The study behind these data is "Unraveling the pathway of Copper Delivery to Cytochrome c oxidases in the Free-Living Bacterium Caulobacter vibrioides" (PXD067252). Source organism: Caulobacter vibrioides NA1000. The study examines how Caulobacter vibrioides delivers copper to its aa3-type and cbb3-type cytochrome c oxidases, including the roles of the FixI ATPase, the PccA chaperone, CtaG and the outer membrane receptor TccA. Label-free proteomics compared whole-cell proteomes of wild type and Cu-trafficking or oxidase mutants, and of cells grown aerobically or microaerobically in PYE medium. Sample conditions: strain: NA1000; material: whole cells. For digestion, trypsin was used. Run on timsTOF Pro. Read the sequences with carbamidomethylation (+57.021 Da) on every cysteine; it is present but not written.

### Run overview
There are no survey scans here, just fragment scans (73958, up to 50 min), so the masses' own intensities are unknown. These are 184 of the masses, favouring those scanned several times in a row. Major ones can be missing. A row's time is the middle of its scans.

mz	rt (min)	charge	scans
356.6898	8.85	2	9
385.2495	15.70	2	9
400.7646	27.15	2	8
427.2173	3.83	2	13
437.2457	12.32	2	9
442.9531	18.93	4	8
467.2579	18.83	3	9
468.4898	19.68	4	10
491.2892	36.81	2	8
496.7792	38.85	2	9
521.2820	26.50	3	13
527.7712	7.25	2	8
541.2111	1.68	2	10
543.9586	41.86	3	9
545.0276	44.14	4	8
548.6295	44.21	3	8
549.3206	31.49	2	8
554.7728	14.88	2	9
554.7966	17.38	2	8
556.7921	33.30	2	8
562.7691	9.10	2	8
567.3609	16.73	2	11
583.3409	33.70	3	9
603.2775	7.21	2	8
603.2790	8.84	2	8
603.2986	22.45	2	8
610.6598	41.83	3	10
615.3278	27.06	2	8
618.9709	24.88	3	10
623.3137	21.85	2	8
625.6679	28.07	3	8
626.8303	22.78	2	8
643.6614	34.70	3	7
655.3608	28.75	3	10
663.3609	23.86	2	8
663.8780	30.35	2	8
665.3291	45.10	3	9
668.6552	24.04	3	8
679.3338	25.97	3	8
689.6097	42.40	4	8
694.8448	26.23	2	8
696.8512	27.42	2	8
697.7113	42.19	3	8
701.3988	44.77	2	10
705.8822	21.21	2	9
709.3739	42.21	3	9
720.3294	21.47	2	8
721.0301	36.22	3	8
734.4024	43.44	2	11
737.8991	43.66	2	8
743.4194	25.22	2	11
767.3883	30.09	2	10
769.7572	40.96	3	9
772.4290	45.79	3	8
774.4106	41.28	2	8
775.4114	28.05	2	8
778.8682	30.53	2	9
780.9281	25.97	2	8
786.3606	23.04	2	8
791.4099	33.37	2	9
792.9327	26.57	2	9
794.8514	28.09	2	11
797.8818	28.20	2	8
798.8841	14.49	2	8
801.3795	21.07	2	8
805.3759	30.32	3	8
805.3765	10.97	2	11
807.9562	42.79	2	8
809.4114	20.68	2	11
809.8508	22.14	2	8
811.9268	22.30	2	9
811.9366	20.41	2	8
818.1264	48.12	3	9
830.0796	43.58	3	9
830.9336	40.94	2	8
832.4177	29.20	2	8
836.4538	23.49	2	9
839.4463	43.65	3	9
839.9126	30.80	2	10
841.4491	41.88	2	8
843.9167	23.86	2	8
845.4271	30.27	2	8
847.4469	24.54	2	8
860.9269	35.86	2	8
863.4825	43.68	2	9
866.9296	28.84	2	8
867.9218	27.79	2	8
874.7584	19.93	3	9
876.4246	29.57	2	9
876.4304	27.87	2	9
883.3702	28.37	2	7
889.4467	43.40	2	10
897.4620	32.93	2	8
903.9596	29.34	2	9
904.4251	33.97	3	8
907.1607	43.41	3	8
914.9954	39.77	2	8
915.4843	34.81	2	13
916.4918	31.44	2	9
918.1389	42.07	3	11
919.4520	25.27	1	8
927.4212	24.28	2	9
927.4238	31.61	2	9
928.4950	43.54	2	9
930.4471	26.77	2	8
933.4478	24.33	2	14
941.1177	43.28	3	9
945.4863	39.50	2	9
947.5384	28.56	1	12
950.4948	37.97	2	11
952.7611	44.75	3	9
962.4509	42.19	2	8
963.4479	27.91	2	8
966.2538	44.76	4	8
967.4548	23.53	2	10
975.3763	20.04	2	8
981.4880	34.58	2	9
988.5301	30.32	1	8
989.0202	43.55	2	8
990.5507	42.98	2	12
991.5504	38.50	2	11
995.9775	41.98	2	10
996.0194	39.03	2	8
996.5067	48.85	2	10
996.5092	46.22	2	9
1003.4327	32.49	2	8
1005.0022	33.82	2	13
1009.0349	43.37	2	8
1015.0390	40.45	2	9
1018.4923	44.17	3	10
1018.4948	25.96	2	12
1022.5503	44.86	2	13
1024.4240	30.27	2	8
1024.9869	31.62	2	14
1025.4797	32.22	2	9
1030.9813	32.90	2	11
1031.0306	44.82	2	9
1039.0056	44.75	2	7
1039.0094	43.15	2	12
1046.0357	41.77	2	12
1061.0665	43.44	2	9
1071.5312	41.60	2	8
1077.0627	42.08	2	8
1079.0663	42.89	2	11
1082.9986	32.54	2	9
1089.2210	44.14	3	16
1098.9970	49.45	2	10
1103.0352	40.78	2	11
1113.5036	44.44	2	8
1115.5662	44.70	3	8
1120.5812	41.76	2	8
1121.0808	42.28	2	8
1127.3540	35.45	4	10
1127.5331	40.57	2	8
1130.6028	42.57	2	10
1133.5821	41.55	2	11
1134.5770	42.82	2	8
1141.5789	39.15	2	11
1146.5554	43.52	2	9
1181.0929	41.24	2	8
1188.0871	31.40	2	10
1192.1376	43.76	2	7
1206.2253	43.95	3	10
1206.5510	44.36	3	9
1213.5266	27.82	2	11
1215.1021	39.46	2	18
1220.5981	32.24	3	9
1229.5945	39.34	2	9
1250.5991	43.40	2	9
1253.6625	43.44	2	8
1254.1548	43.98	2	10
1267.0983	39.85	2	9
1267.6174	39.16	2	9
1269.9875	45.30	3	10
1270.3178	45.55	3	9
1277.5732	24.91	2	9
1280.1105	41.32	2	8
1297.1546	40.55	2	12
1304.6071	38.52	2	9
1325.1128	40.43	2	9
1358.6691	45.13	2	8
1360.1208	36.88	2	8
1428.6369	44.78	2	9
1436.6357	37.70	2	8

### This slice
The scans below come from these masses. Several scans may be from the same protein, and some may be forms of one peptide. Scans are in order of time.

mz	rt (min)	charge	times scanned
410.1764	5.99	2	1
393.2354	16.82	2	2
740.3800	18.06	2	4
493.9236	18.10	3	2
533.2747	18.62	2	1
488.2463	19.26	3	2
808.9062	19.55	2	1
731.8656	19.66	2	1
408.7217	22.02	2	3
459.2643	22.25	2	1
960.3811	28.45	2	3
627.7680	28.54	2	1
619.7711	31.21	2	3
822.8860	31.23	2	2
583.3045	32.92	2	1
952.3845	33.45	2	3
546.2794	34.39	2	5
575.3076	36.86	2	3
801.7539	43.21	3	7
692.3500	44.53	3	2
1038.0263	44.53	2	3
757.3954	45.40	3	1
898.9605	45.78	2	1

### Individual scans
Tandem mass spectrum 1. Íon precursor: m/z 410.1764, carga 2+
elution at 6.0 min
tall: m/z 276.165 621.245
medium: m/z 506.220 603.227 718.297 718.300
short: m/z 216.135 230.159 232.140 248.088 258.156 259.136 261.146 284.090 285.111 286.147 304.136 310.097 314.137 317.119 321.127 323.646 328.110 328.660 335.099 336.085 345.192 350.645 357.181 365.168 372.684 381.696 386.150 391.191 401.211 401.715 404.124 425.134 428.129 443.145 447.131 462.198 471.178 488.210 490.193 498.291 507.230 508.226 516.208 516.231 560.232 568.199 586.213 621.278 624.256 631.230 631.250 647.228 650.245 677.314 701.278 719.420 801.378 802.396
What each peak is: 258.156 y2-H2O, 259.136 y2-NH3, 276.165 y2, 314.137 b3, 350.645 y6-H2O++, 391.191 y3, 488.210 y4-H2O, 506.220 y4, 603.227 y5-H2O, 621.245 y5, 701.278 y6-NH3, 718.300 y6
Proposed peptides:
  TPDDDTR, probability 99%

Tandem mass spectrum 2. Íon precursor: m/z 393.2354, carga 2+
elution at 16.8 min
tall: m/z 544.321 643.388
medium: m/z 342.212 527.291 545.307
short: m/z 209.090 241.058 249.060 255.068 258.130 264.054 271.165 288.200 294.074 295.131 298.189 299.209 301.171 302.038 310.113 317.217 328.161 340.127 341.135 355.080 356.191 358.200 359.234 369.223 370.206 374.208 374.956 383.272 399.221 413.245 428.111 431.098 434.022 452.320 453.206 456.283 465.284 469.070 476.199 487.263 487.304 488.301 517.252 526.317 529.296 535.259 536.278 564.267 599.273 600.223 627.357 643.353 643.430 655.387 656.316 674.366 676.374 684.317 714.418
What each peak is: 288.200 y2, 342.212 y3-NH3, 356.191 int(AVGQ), 359.234 y3, 370.206 int(GQAI), 487.304 y4, 527.291 y5-NH3, 544.321 y5, 643.388 y6, 714.418 y7
Proposed peptides:
  AAVGQAIR, probability 99%

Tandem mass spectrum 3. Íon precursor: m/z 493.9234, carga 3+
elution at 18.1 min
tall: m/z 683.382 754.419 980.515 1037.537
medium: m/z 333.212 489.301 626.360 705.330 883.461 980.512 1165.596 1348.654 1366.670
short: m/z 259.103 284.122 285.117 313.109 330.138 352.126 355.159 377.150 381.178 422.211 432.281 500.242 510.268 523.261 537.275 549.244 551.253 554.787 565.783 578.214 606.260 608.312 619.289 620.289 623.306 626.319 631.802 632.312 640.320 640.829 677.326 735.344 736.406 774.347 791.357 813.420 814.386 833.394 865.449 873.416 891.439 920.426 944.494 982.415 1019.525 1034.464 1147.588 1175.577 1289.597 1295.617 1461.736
What each peak is: 259.103 int(SNG), 284.122 int(GPE), 330.138 int(SNGA), 333.212 y3, 355.159 b4-NH3, 432.281 y4, 489.301 y5, 500.242 b6, 510.268 y11-H2O++, 549.244 int(PEAGHG), 554.787 y12++, 626.360 y6, 631.802 y14-NH3++, 640.320 y14++, 683.382 y7, 736.406 y8-H2O, 754.419 y8, 865.449 y9-H2O, 883.461 y9, 980.515 y10, 1019.525 y11-H2O, 1037.537 y11, 1147.588 y13-H2O, 1165.596 y13, 1348.654 y15-H2O, 1366.670 y15
Proposed peptides:
  LSNGAGPEAGHGVSVK, probability 99%

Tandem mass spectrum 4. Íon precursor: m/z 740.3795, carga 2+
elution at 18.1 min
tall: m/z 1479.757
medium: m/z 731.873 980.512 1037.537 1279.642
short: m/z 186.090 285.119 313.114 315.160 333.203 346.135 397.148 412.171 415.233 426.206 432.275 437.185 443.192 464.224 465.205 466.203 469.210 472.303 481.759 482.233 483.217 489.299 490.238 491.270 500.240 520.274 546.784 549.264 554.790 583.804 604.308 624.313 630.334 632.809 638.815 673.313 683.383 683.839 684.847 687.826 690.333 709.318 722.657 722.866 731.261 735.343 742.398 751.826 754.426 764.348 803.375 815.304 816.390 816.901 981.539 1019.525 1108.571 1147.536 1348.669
The same neutral mass as scan 3, in a different charge state and at about the same time. Shared peaks include that scan's b6, y4, y5, y7, y8, y10, y11 and y12++.
What each peak is: 426.206 b5-NH3, 432.275 y4, 481.759 y10-H2O++, 482.233 b6-H2O, 483.217 b6-NH3, 489.299 y5, 500.240 b6, 554.790 y12++, 683.383 y7, 683.839 y15++, 709.318 b8-NH3, 731.873 parent-NH3++, 754.426 y8, 980.512 y10, 1019.525 y11-H2O, 1037.537 y11, 1108.571 y12, 1147.536 b13, 1279.642 y14, 1348.669 y15-H2O, 1479.757 parent
Proposed peptides:
  LSNGAGPEAGHGVSVK, probability 99%

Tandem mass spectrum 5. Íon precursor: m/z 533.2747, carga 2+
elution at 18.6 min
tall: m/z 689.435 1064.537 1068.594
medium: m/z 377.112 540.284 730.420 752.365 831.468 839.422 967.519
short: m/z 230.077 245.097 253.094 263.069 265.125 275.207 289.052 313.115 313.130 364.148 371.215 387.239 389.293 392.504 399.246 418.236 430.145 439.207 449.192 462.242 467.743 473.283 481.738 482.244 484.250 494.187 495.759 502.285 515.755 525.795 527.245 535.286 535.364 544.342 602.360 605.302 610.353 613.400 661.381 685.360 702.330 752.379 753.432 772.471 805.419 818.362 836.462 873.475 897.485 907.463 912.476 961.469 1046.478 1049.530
What each peak is: 230.077 b2, 275.207 y2, 313.115 b3-CH4SO, 377.112 b3, 467.743 y8-NH3++, 535.364 y4, 689.435 y6, 772.471 y7-CH4SO, 836.462 y7
Proposed peptides:
  NDM(ox)PGFIKK, probability 98%

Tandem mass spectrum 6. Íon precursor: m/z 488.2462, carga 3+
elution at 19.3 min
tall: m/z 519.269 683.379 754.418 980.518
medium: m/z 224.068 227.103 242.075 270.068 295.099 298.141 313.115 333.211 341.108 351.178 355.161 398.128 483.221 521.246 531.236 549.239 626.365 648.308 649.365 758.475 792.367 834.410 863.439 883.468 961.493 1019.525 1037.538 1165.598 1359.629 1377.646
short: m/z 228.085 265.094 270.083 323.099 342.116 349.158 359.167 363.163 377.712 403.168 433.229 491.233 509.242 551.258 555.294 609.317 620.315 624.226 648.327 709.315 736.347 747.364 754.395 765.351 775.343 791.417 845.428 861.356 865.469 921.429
Relative to scan 4, the neutral mass is about 17.03 Da lighter. Recurring here: that scan's y7, y8, y10 and y11. Shifted by that mass: scan 4's b6 to 483.221.
What each peak is: 224.068 int(SN(-nh3)G-H2O), 227.103 int(PE), 242.075 int(SN(-nh3)G), 298.141 b3, 313.115 int(SN(-nh3)GA), 333.211 y3, 351.178 int(GHGV), 355.161 b4, 377.712 y8++, 433.229 y9-H2O++, 483.221 b6, 519.269 y11++, 549.239 int(PEAGHG), 626.365 y6, 683.379 y7, 709.315 b8, 754.418 y8, 865.469 y9-H2O, 883.468 y9, 980.518 y10, 1019.525 y11-H2O, 1037.538 y11, 1165.598 y13
Proposed peptides:
  LSN(-nh3)GAGPEAGHGVSVK, probability 70%
  something unlisted, probability 30%

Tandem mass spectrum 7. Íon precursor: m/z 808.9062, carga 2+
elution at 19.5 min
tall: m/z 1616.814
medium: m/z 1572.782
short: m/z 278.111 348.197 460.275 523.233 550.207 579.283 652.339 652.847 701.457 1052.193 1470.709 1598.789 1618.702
What each peak is: 460.275 y4, 579.283 b10++, 652.339 y11++, 701.457 y6, 1470.709 b13, 1616.814 parent
Proposed peptides:
  TPDDDTRDKLIAEK, probability 90%

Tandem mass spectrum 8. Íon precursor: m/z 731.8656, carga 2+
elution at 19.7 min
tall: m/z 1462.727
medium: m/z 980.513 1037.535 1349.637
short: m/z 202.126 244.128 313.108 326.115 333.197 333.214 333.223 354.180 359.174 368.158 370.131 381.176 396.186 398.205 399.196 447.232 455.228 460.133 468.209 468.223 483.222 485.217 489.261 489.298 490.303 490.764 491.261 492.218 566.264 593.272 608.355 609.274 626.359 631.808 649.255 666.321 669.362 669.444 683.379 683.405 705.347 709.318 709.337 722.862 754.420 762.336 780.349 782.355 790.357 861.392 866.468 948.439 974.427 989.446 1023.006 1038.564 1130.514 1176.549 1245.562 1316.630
Compared with scan 4, the neutral mass is about 17.03 Da lighter. The peaks in common include scan 4's y5, y7, y8, y10 and y11. Moved by the same mass: scan 4's b6 to 483.222, b13 to 1130.514.
What each peak is: 244.128 int(GVS), 333.214 y3, 483.222 b6, 489.298 y5, 490.764 y10++, 492.218 int(PEAGH), 608.355 y6-H2O, 609.274 b14++, 626.359 y6, 631.808 y14++, 666.321 y15-H2O++, 683.379 y7, 709.318 b8, 722.862 parent-H2O++, 754.420 y8, 762.336 b9-H2O, 780.349 b9, 974.427 b11, 980.513 y10, 1037.535 y11, 1130.514 b13, 1245.562 y14-NH3, 1316.630 b15, 1349.637 y15, 1462.727 parent
Proposed peptides:
  LSN(-nh3)GAGPEAGHGVSVK, probability 70%
  something unlisted, probability 30%

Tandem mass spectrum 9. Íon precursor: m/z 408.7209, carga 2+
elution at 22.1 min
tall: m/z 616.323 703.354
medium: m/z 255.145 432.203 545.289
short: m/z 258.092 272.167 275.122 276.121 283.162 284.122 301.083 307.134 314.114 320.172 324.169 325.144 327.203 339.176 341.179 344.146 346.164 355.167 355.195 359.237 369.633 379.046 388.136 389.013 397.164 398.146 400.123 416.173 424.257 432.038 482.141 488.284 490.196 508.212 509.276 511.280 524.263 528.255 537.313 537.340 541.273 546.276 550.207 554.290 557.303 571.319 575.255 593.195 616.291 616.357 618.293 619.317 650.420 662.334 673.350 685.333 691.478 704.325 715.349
What each peak is: 255.145 y2-NH3, 258.092 int(CP), 272.167 y2, 432.203 y3, 528.255 y4-NH3, 545.289 y4, 616.323 y5, 703.354 y6
Proposed peptides:
  LSALCPR, probability 99%

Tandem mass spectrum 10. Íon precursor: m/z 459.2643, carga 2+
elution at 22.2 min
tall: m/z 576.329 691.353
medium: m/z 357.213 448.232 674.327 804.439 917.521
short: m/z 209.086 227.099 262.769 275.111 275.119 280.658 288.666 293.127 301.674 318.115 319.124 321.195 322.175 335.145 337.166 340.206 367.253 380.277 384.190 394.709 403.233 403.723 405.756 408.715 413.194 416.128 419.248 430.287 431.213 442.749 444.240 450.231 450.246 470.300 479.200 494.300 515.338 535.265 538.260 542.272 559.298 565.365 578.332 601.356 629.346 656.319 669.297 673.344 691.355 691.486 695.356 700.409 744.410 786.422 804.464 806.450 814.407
What each peak is: 288.666 y4++, 335.145 y2, 357.213 int(LDK), 431.213 y3-NH3, 448.232 y3, 470.300 b4, 559.298 y4-NH3, 565.365 b5-H2O, 576.329 y4, 673.344 y5-H2O, 674.327 y5-NH3, 691.355 y5, 786.422 y6-H2O, 804.439 y6, 917.521 parent
Proposed peptides:
  LLDKLCR, probability 99%

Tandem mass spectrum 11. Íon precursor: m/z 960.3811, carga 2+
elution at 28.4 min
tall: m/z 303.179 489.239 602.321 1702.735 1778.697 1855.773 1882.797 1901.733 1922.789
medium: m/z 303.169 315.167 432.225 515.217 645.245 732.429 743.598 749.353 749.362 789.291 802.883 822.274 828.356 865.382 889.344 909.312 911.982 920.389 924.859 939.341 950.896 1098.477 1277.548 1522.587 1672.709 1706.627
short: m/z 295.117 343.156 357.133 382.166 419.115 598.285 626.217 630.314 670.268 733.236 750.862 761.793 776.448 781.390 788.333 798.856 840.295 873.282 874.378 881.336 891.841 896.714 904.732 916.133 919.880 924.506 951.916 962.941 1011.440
What each peak is: 303.179 y3, 315.167 a4, 343.156 b4, 382.166 b5-H2O, 432.225 y4, 489.239 y5, 515.217 b6, 602.321 y6, 749.362 y7, 789.291 y14++, 822.274 b8, 889.344 y16++, 909.312 b9, 924.859 y17++, 1011.440 y9, 1098.477 y10, 1706.627 y15
Proposed peptides:
  AAAEGDM(ox)CSFDM(ox)LGEGAR, probability 99%

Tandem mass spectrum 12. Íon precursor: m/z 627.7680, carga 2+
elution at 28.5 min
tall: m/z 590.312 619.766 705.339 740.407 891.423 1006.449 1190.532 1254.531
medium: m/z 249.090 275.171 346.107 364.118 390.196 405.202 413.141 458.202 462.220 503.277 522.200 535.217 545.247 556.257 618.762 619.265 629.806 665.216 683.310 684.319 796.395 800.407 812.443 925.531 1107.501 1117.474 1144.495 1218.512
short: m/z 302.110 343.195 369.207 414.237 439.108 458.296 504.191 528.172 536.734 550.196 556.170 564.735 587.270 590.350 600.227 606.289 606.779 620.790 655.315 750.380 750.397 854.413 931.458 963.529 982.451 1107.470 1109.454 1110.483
What each peak is: 249.090 b2, 275.171 y3, 302.110 int(DW), 346.107 b3-H2O, 364.118 b3, 390.196 y4, 503.277 y5, 522.200 a4, 545.247 y10-H2O++, 550.196 b4, 590.312 y6, 618.762 parent-H2O++, 619.265 parent-NH3++, 665.216 b5, 705.339 y7, 891.423 y8, 1006.449 y9, 1107.501 y10, 1254.531 parent
Proposed peptides:
  M(ox)TDWDSLDAGK, probability 99%

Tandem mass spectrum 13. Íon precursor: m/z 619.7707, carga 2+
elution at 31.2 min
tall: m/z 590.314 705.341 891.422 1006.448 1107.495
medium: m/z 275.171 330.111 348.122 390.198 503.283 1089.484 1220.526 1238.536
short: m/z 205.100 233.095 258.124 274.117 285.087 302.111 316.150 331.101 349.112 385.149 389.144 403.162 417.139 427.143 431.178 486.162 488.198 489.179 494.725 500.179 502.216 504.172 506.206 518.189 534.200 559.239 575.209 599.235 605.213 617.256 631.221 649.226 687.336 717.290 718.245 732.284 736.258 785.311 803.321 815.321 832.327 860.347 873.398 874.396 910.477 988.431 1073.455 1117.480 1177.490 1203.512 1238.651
Against scan 12, the neutral mass is about 15.99 Da lighter. The peaks in common include scan 12's y3, y4, y5, y6, y7, y8, y9 and y10. Moved by the same mass: that scan's b2 to 233.095, b3 to 348.122, b4 to 534.200, b5 to 649.226.
What each peak is: 205.100 a2, 233.095 b2, 274.117 int(DW-CO), 275.171 y3, 302.111 int(DW), 316.150 int(DSL), 330.111 b3-H2O, 348.122 b3, 385.149 int(TDW-H2O), 389.144 int(WDS), 390.198 y4, 403.162 int(TDW), 417.139 int(DWD), 431.178 int(DSLD), 494.725 y9-H2O++, 503.283 y5, 504.172 int(DWDS), 506.206 a4, 518.189 int(TDWD), 534.200 b4, 590.314 y6, 631.221 b5-H2O, 649.226 b5, 687.336 y7-H2O, 705.341 y7, 718.245 b6-H2O, 736.258 b6, 874.396 y8-NH3, 891.422 y8, 988.431 y9-H2O, 1006.448 y9, 1089.484 y10-H2O, 1107.495 y10, 1238.536 parent
Proposed peptides:
  MTDWDSLDAGK, probability 99%

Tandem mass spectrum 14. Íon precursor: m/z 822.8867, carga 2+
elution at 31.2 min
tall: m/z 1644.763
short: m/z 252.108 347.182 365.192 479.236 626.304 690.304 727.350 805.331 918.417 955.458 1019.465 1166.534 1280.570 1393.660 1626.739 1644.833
What each peak is: 252.108 b2, 347.182 b3-H2O, 365.192 b3, 479.236 b4, 626.304 b5, 690.304 y6, 727.350 b6, 805.331 y7, 918.417 y8, 955.458 b8, 1019.465 y9, 1166.534 y10, 1280.570 y11, 1393.660 y12, 1644.763 parent
Proposed peptides:
  HNLNFTIDAEEADR, probability 99%

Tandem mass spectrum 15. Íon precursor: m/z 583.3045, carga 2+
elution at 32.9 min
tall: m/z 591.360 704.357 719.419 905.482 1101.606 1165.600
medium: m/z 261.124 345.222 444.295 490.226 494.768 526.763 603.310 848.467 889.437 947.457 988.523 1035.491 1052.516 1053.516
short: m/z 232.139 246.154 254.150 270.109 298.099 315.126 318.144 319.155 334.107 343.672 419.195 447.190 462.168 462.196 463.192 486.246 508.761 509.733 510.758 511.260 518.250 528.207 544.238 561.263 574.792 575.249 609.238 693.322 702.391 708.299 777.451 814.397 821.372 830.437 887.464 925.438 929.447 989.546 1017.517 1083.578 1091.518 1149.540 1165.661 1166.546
What each peak is: 232.139 y2, 254.150 b3-CH4SO, 261.124 b2, 318.144 b3, 334.107 int(M(ox)GE), 345.222 y3, 419.195 a4, 444.295 y4, 447.190 b4, 462.168 int(M(ox)GEQ), 462.196 int(GEQF), 518.250 y9-NH3++, 526.763 y9++, 574.792 parent-NH3++, 575.249 b5, 591.360 y5, 702.391 y6-NH3, 719.419 y6, 821.372 b7, 830.437 y7-H2O, 848.467 y7, 887.464 y8-H2O, 905.482 y8, 988.523 y9-CH4SO, 1035.491 y9-NH3, 1052.516 y9, 1165.600 parent
Proposed peptides:
  IM(ox)GEQFVLGR, probability 99%
Looks chimeric with: GYGWTIEDAR, charge 2, m/z 584.27; its peaks: 246.154 y2, 490.226 y4, 603.310 y5, 704.357 y6, 947.457 y8

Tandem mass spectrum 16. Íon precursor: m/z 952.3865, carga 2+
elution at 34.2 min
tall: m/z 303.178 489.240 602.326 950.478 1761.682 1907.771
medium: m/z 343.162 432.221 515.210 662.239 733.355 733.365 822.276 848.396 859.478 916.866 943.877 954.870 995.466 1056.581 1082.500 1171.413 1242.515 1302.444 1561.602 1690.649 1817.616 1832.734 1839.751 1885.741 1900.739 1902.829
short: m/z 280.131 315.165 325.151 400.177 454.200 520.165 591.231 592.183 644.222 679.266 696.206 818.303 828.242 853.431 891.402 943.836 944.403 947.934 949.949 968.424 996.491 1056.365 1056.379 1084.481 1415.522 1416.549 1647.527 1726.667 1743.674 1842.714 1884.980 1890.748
Relative to scan 11, this peptide measures about 15.99 Da lighter. Recurring here: that scan's b4, b6, b8, y3, y4, y5 and y6. Moved by the same mass, divided by the ion's charge: that scan's y7 to 733.365, y9 to 995.466, y10 to 1082.500, y15 to 1690.649, y17++ to 916.866.
What each peak is: 303.178 y3, 315.165 a4, 325.151 b4-H2O, 343.162 b4, 400.177 b5, 432.221 y4, 489.240 y5, 515.210 b6, 602.326 y6, 662.239 b7, 733.365 y7, 822.276 b8, 848.396 y8, 916.866 y17++, 943.877 parent-NH3++, 995.466 y9, 1056.379 b10, 1082.500 y10, 1171.413 b11, 1242.515 y11, 1302.444 b12, 1415.522 b13, 1561.602 y14, 1690.649 y15, 1743.674 y16-H2O, 1761.682 y16, 1832.734 y17
Proposed peptides:
  AAAEGDM(ox)CSFDMLGEGAR, probability 99%

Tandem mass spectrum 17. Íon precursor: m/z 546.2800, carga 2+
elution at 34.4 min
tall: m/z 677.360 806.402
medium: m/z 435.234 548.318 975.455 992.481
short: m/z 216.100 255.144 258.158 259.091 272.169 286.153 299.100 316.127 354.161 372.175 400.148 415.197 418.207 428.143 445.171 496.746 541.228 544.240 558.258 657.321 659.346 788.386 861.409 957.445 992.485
What each peak is: 255.144 y2-NH3, 258.158 a2, 259.091 int(EE), 272.169 y2, 286.153 b2, 316.127 int(WE), 372.175 int(EEL), 415.197 b3, 418.207 y3-NH3, 435.234 y3, 445.171 int(WEE), 496.746 y7++, 544.240 b4, 548.318 y4, 558.258 int(WEEL), 657.321 b5, 659.346 y5-H2O, 677.360 y5, 788.386 y6-H2O, 806.402 y6, 975.455 y7-NH3, 992.485 y7
Proposed peptides:
  VWEELYPR, probability 99%

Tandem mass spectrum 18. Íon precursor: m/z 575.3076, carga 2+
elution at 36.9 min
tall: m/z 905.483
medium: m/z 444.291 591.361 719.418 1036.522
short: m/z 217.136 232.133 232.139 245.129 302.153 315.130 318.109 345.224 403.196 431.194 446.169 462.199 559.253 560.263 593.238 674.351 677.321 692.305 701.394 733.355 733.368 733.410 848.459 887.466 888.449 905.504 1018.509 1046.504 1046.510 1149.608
Against scan 15, this peptide measures about 15.99 Da lighter. The peaks in common include scan 15's y2, y3, y4, y5, y6, y7 and y8. Shifted by that mass: scan 15's b2 to 245.129, b3 to 302.153, b4 to 431.194, b5 to 559.253, y9 to 1036.522.
What each peak is: 217.136 a2, 232.139 y2, 245.129 b2, 302.153 b3, 315.130 int(GEQ), 318.109 int(MGE), 345.224 y3, 403.196 a4, 431.194 b4, 444.291 y4, 446.169 int(MGEQ), 462.199 int(GEQF), 559.253 b5, 591.361 y5, 719.418 y6, 848.459 y7, 887.466 y8-H2O, 888.449 y8-NH3, 905.483 y8, 1018.509 y9-H2O, 1036.522 y9, 1149.608 parent
Proposed peptides:
  IMGEQFVLGR, probability 99%

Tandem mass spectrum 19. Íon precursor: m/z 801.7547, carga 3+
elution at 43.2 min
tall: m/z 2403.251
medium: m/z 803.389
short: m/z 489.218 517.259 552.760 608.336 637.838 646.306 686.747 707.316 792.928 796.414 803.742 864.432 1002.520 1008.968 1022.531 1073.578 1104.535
What each peak is: 803.389 y7, 1002.520 y9, 1104.535 b10, 2403.251 parent
Proposed peptides:
  YRDEAAVIADLLAAKPLSSEDR, probability 60%
  something unlisted, probability 40%

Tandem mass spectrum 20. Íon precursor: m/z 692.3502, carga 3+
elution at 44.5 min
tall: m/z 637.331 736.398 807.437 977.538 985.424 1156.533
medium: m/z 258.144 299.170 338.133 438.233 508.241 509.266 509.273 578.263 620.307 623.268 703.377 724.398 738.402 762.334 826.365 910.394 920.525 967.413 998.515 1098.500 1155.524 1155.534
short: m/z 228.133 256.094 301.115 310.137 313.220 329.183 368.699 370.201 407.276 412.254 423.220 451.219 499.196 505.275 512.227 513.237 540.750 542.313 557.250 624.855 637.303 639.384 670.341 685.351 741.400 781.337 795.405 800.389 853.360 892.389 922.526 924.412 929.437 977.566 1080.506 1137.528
What each peak is: 228.133 int(VQ), 258.144 y2-NH3, 299.170 int(AVQ), 329.183 int(TGLG), 338.133 b3-H2O, 368.699 y6++, 412.254 int(LAVQ), 438.233 y3, 451.219 b4-H2O, 508.241 b5-H2O, 509.273 y4, 620.307 y5-NH3, 623.268 b6-H2O, 624.855 y12++, 637.331 y5, 736.398 y6, 795.405 y15-NH3++, 807.437 y7, 910.394 b8-H2O, 920.525 y8, 967.413 b9-H2O, 977.538 y9, 985.424 b9, 1080.506 b10-H2O, 1098.500 b10, 1137.528 b11-H2O, 1155.534 b11
Proposed peptides:
  EPELGDWTGLGLAVQAYQK, probability 99%

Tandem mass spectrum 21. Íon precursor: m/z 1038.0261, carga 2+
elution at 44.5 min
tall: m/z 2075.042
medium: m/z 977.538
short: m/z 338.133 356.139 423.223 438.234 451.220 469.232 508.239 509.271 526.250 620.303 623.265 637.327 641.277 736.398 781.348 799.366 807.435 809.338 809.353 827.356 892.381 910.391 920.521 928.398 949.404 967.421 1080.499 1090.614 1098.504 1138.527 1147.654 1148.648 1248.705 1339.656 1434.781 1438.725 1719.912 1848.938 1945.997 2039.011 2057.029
The same neutral mass as scan 20, at another charge and at about the same time. Recurring here: scan 20's b10, y3, y4, y5, y6, y7, y8 and y9.
What each peak is: 338.133 b3-H2O, 356.139 b3, 438.234 y3, 451.220 b4-H2O, 469.232 b4, 508.239 b5-H2O, 509.271 y4, 526.250 b5, 620.303 y5-NH3, 623.265 b6-H2O, 637.327 y5, 641.277 b6, 736.398 y6, 799.366 a7, 807.435 y7, 809.353 b7-H2O, 827.356 b7, 910.391 b8-H2O, 920.521 y8, 928.398 b8, 967.421 b9-H2O, 977.538 y9, 1080.499 b10-H2O, 1090.614 y10, 1098.504 b10, 1147.654 y11, 1148.648 y11 iso1, 1248.705 y12, 1339.656 b13, 1434.781 y13, 1438.725 b14, 1719.912 y16, 1848.938 y17, 1945.997 y18, 2075.042 parent
Proposed peptides:
  EPELGDWTGLGLAVQAYQK, probability 99%

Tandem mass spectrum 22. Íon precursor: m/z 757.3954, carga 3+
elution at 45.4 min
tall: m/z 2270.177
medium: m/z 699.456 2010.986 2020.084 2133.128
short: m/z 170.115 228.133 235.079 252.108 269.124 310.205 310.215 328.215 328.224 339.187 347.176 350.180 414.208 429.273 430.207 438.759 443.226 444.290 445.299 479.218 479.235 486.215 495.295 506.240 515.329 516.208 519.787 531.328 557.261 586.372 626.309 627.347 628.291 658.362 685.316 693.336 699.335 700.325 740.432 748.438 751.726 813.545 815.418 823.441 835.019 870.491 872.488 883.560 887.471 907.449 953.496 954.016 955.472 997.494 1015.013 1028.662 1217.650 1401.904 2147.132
Relative to scan 14, the neutral mass is about 625.41 Da heavier. Shared peaks include scan 14's b2, b4, b5 and b8.
What each peak is: 235.079 b2-NH3, 252.108 b2, 347.176 b3-H2O, 479.235 b4, 626.309 b5, 658.362 y12++, 751.726 parent-NH3+++, 887.471 y16-H2O++, 953.496 y17++, 955.472 b8, 997.494 b18-NH3++, 2010.986 b18, 2133.128 y19, 2270.177 parent
Proposed peptides:
  HNLNFTIDAEEADRLALSLK, probability 90%
Looks chimeric with: GAELDAAALIAAGVIR, charge 2, m/z 755.93; its peaks: 444.290 y4, 486.215 b5, 515.329 y5, 628.291 b7

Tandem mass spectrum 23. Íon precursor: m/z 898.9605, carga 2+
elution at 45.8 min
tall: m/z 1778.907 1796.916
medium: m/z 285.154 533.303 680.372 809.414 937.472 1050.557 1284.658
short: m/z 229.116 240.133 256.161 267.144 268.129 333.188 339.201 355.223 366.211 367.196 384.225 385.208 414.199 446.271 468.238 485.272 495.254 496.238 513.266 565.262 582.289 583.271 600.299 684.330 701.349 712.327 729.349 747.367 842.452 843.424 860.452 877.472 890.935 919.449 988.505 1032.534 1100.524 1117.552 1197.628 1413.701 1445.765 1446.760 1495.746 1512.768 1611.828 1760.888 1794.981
What each peak is: 267.144 b3-H2O, 268.129 b3-NH3, 285.154 b3, 333.188 y3, 366.211 b4-H2O, 367.196 b4-NH3, 384.225 b4, 385.208 int(GVVE), 446.271 y4, 485.272 a5, 495.254 b5-H2O, 496.238 b5-NH3, 513.266 b5, 533.303 y5, 582.289 b6-H2O, 583.271 b6-NH3, 600.299 b6, 680.372 y6, 729.349 b7-H2O, 747.367 b7, 809.414 y7, 843.424 b8-NH3, 860.452 b8, 937.472 y8, 988.505 b9, 1050.557 y9, 1100.524 b10-NH3, 1117.552 b10, 1197.628 y10, 1284.658 y11, 1413.701 y12, 1495.746 y13-NH3, 1512.768 y13, 1611.828 y14, 1796.916 parent
Proposed peptides:
  QGVVESFLQEFSLGTR, probability 99%

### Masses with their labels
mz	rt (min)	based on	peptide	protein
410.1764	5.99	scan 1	TPDDDTR	putA
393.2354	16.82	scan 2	AAVGQAIR	putA
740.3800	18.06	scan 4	LSNGAGPEAGHGVSVK	putA
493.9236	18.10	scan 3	LSNGAGPEAGHGVSVK	putA
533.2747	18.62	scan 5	NDM(ox)PGFIKK	putA
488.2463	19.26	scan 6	LSN(-nh3)GAGPEAGHGVSVK (uncertain)	putA, if the peptide is right
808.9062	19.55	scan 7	TPDDDTRDKLIAEK	putA
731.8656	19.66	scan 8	LSN(-nh3)GAGPEAGHGVSVK (uncertain)	putA, if the peptide is right
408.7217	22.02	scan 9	LSALCPR	putA
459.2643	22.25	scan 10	LLDKLCR	putA
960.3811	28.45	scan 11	AAAEGDM(ox)CSFDM(ox)LGEGAR	putA
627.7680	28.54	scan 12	M(ox)TDWDSLDAGK	putA
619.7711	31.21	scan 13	MTDWDSLDAGK	putA
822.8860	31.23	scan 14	HNLNFTIDAEEADR	putA
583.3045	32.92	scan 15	IM(ox)GEQFVLGR	putA
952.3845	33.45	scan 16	AAAEGDM(ox)CSFDMLGEGAR	putA
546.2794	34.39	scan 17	VWEELYPR	putA
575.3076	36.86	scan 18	IMGEQFVLGR	putA
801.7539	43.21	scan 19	YRDEAAVIADLLAAKPLSSEDR (uncertain)	putA, if the peptide is right
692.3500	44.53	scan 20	EPELGDWTGLGLAVQAYQK	putA
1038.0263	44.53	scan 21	EPELGDWTGLGLAVQAYQK	putA
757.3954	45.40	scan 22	HNLNFTIDAEEADRLALSLK	putA
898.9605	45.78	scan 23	QGVVESFLQEFSLGTR	putA

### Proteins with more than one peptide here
- Scans 1, 2, 3, 4, 5, 7, 9, 10, 11, 12, 13, 14, 15, 16, 17, 18, 20, 21, 22 and 23: 15 peptides of Bifunctional protein PutA (putA, A0A0H3C5Q1). These scans cover residues 1-11, 54-69, 84-97, 137-145, 157-174, 183-200, 222-244, 253-260 and 271-316 of its 1029 residues. Scans 6, 8 and 19 may belong here too.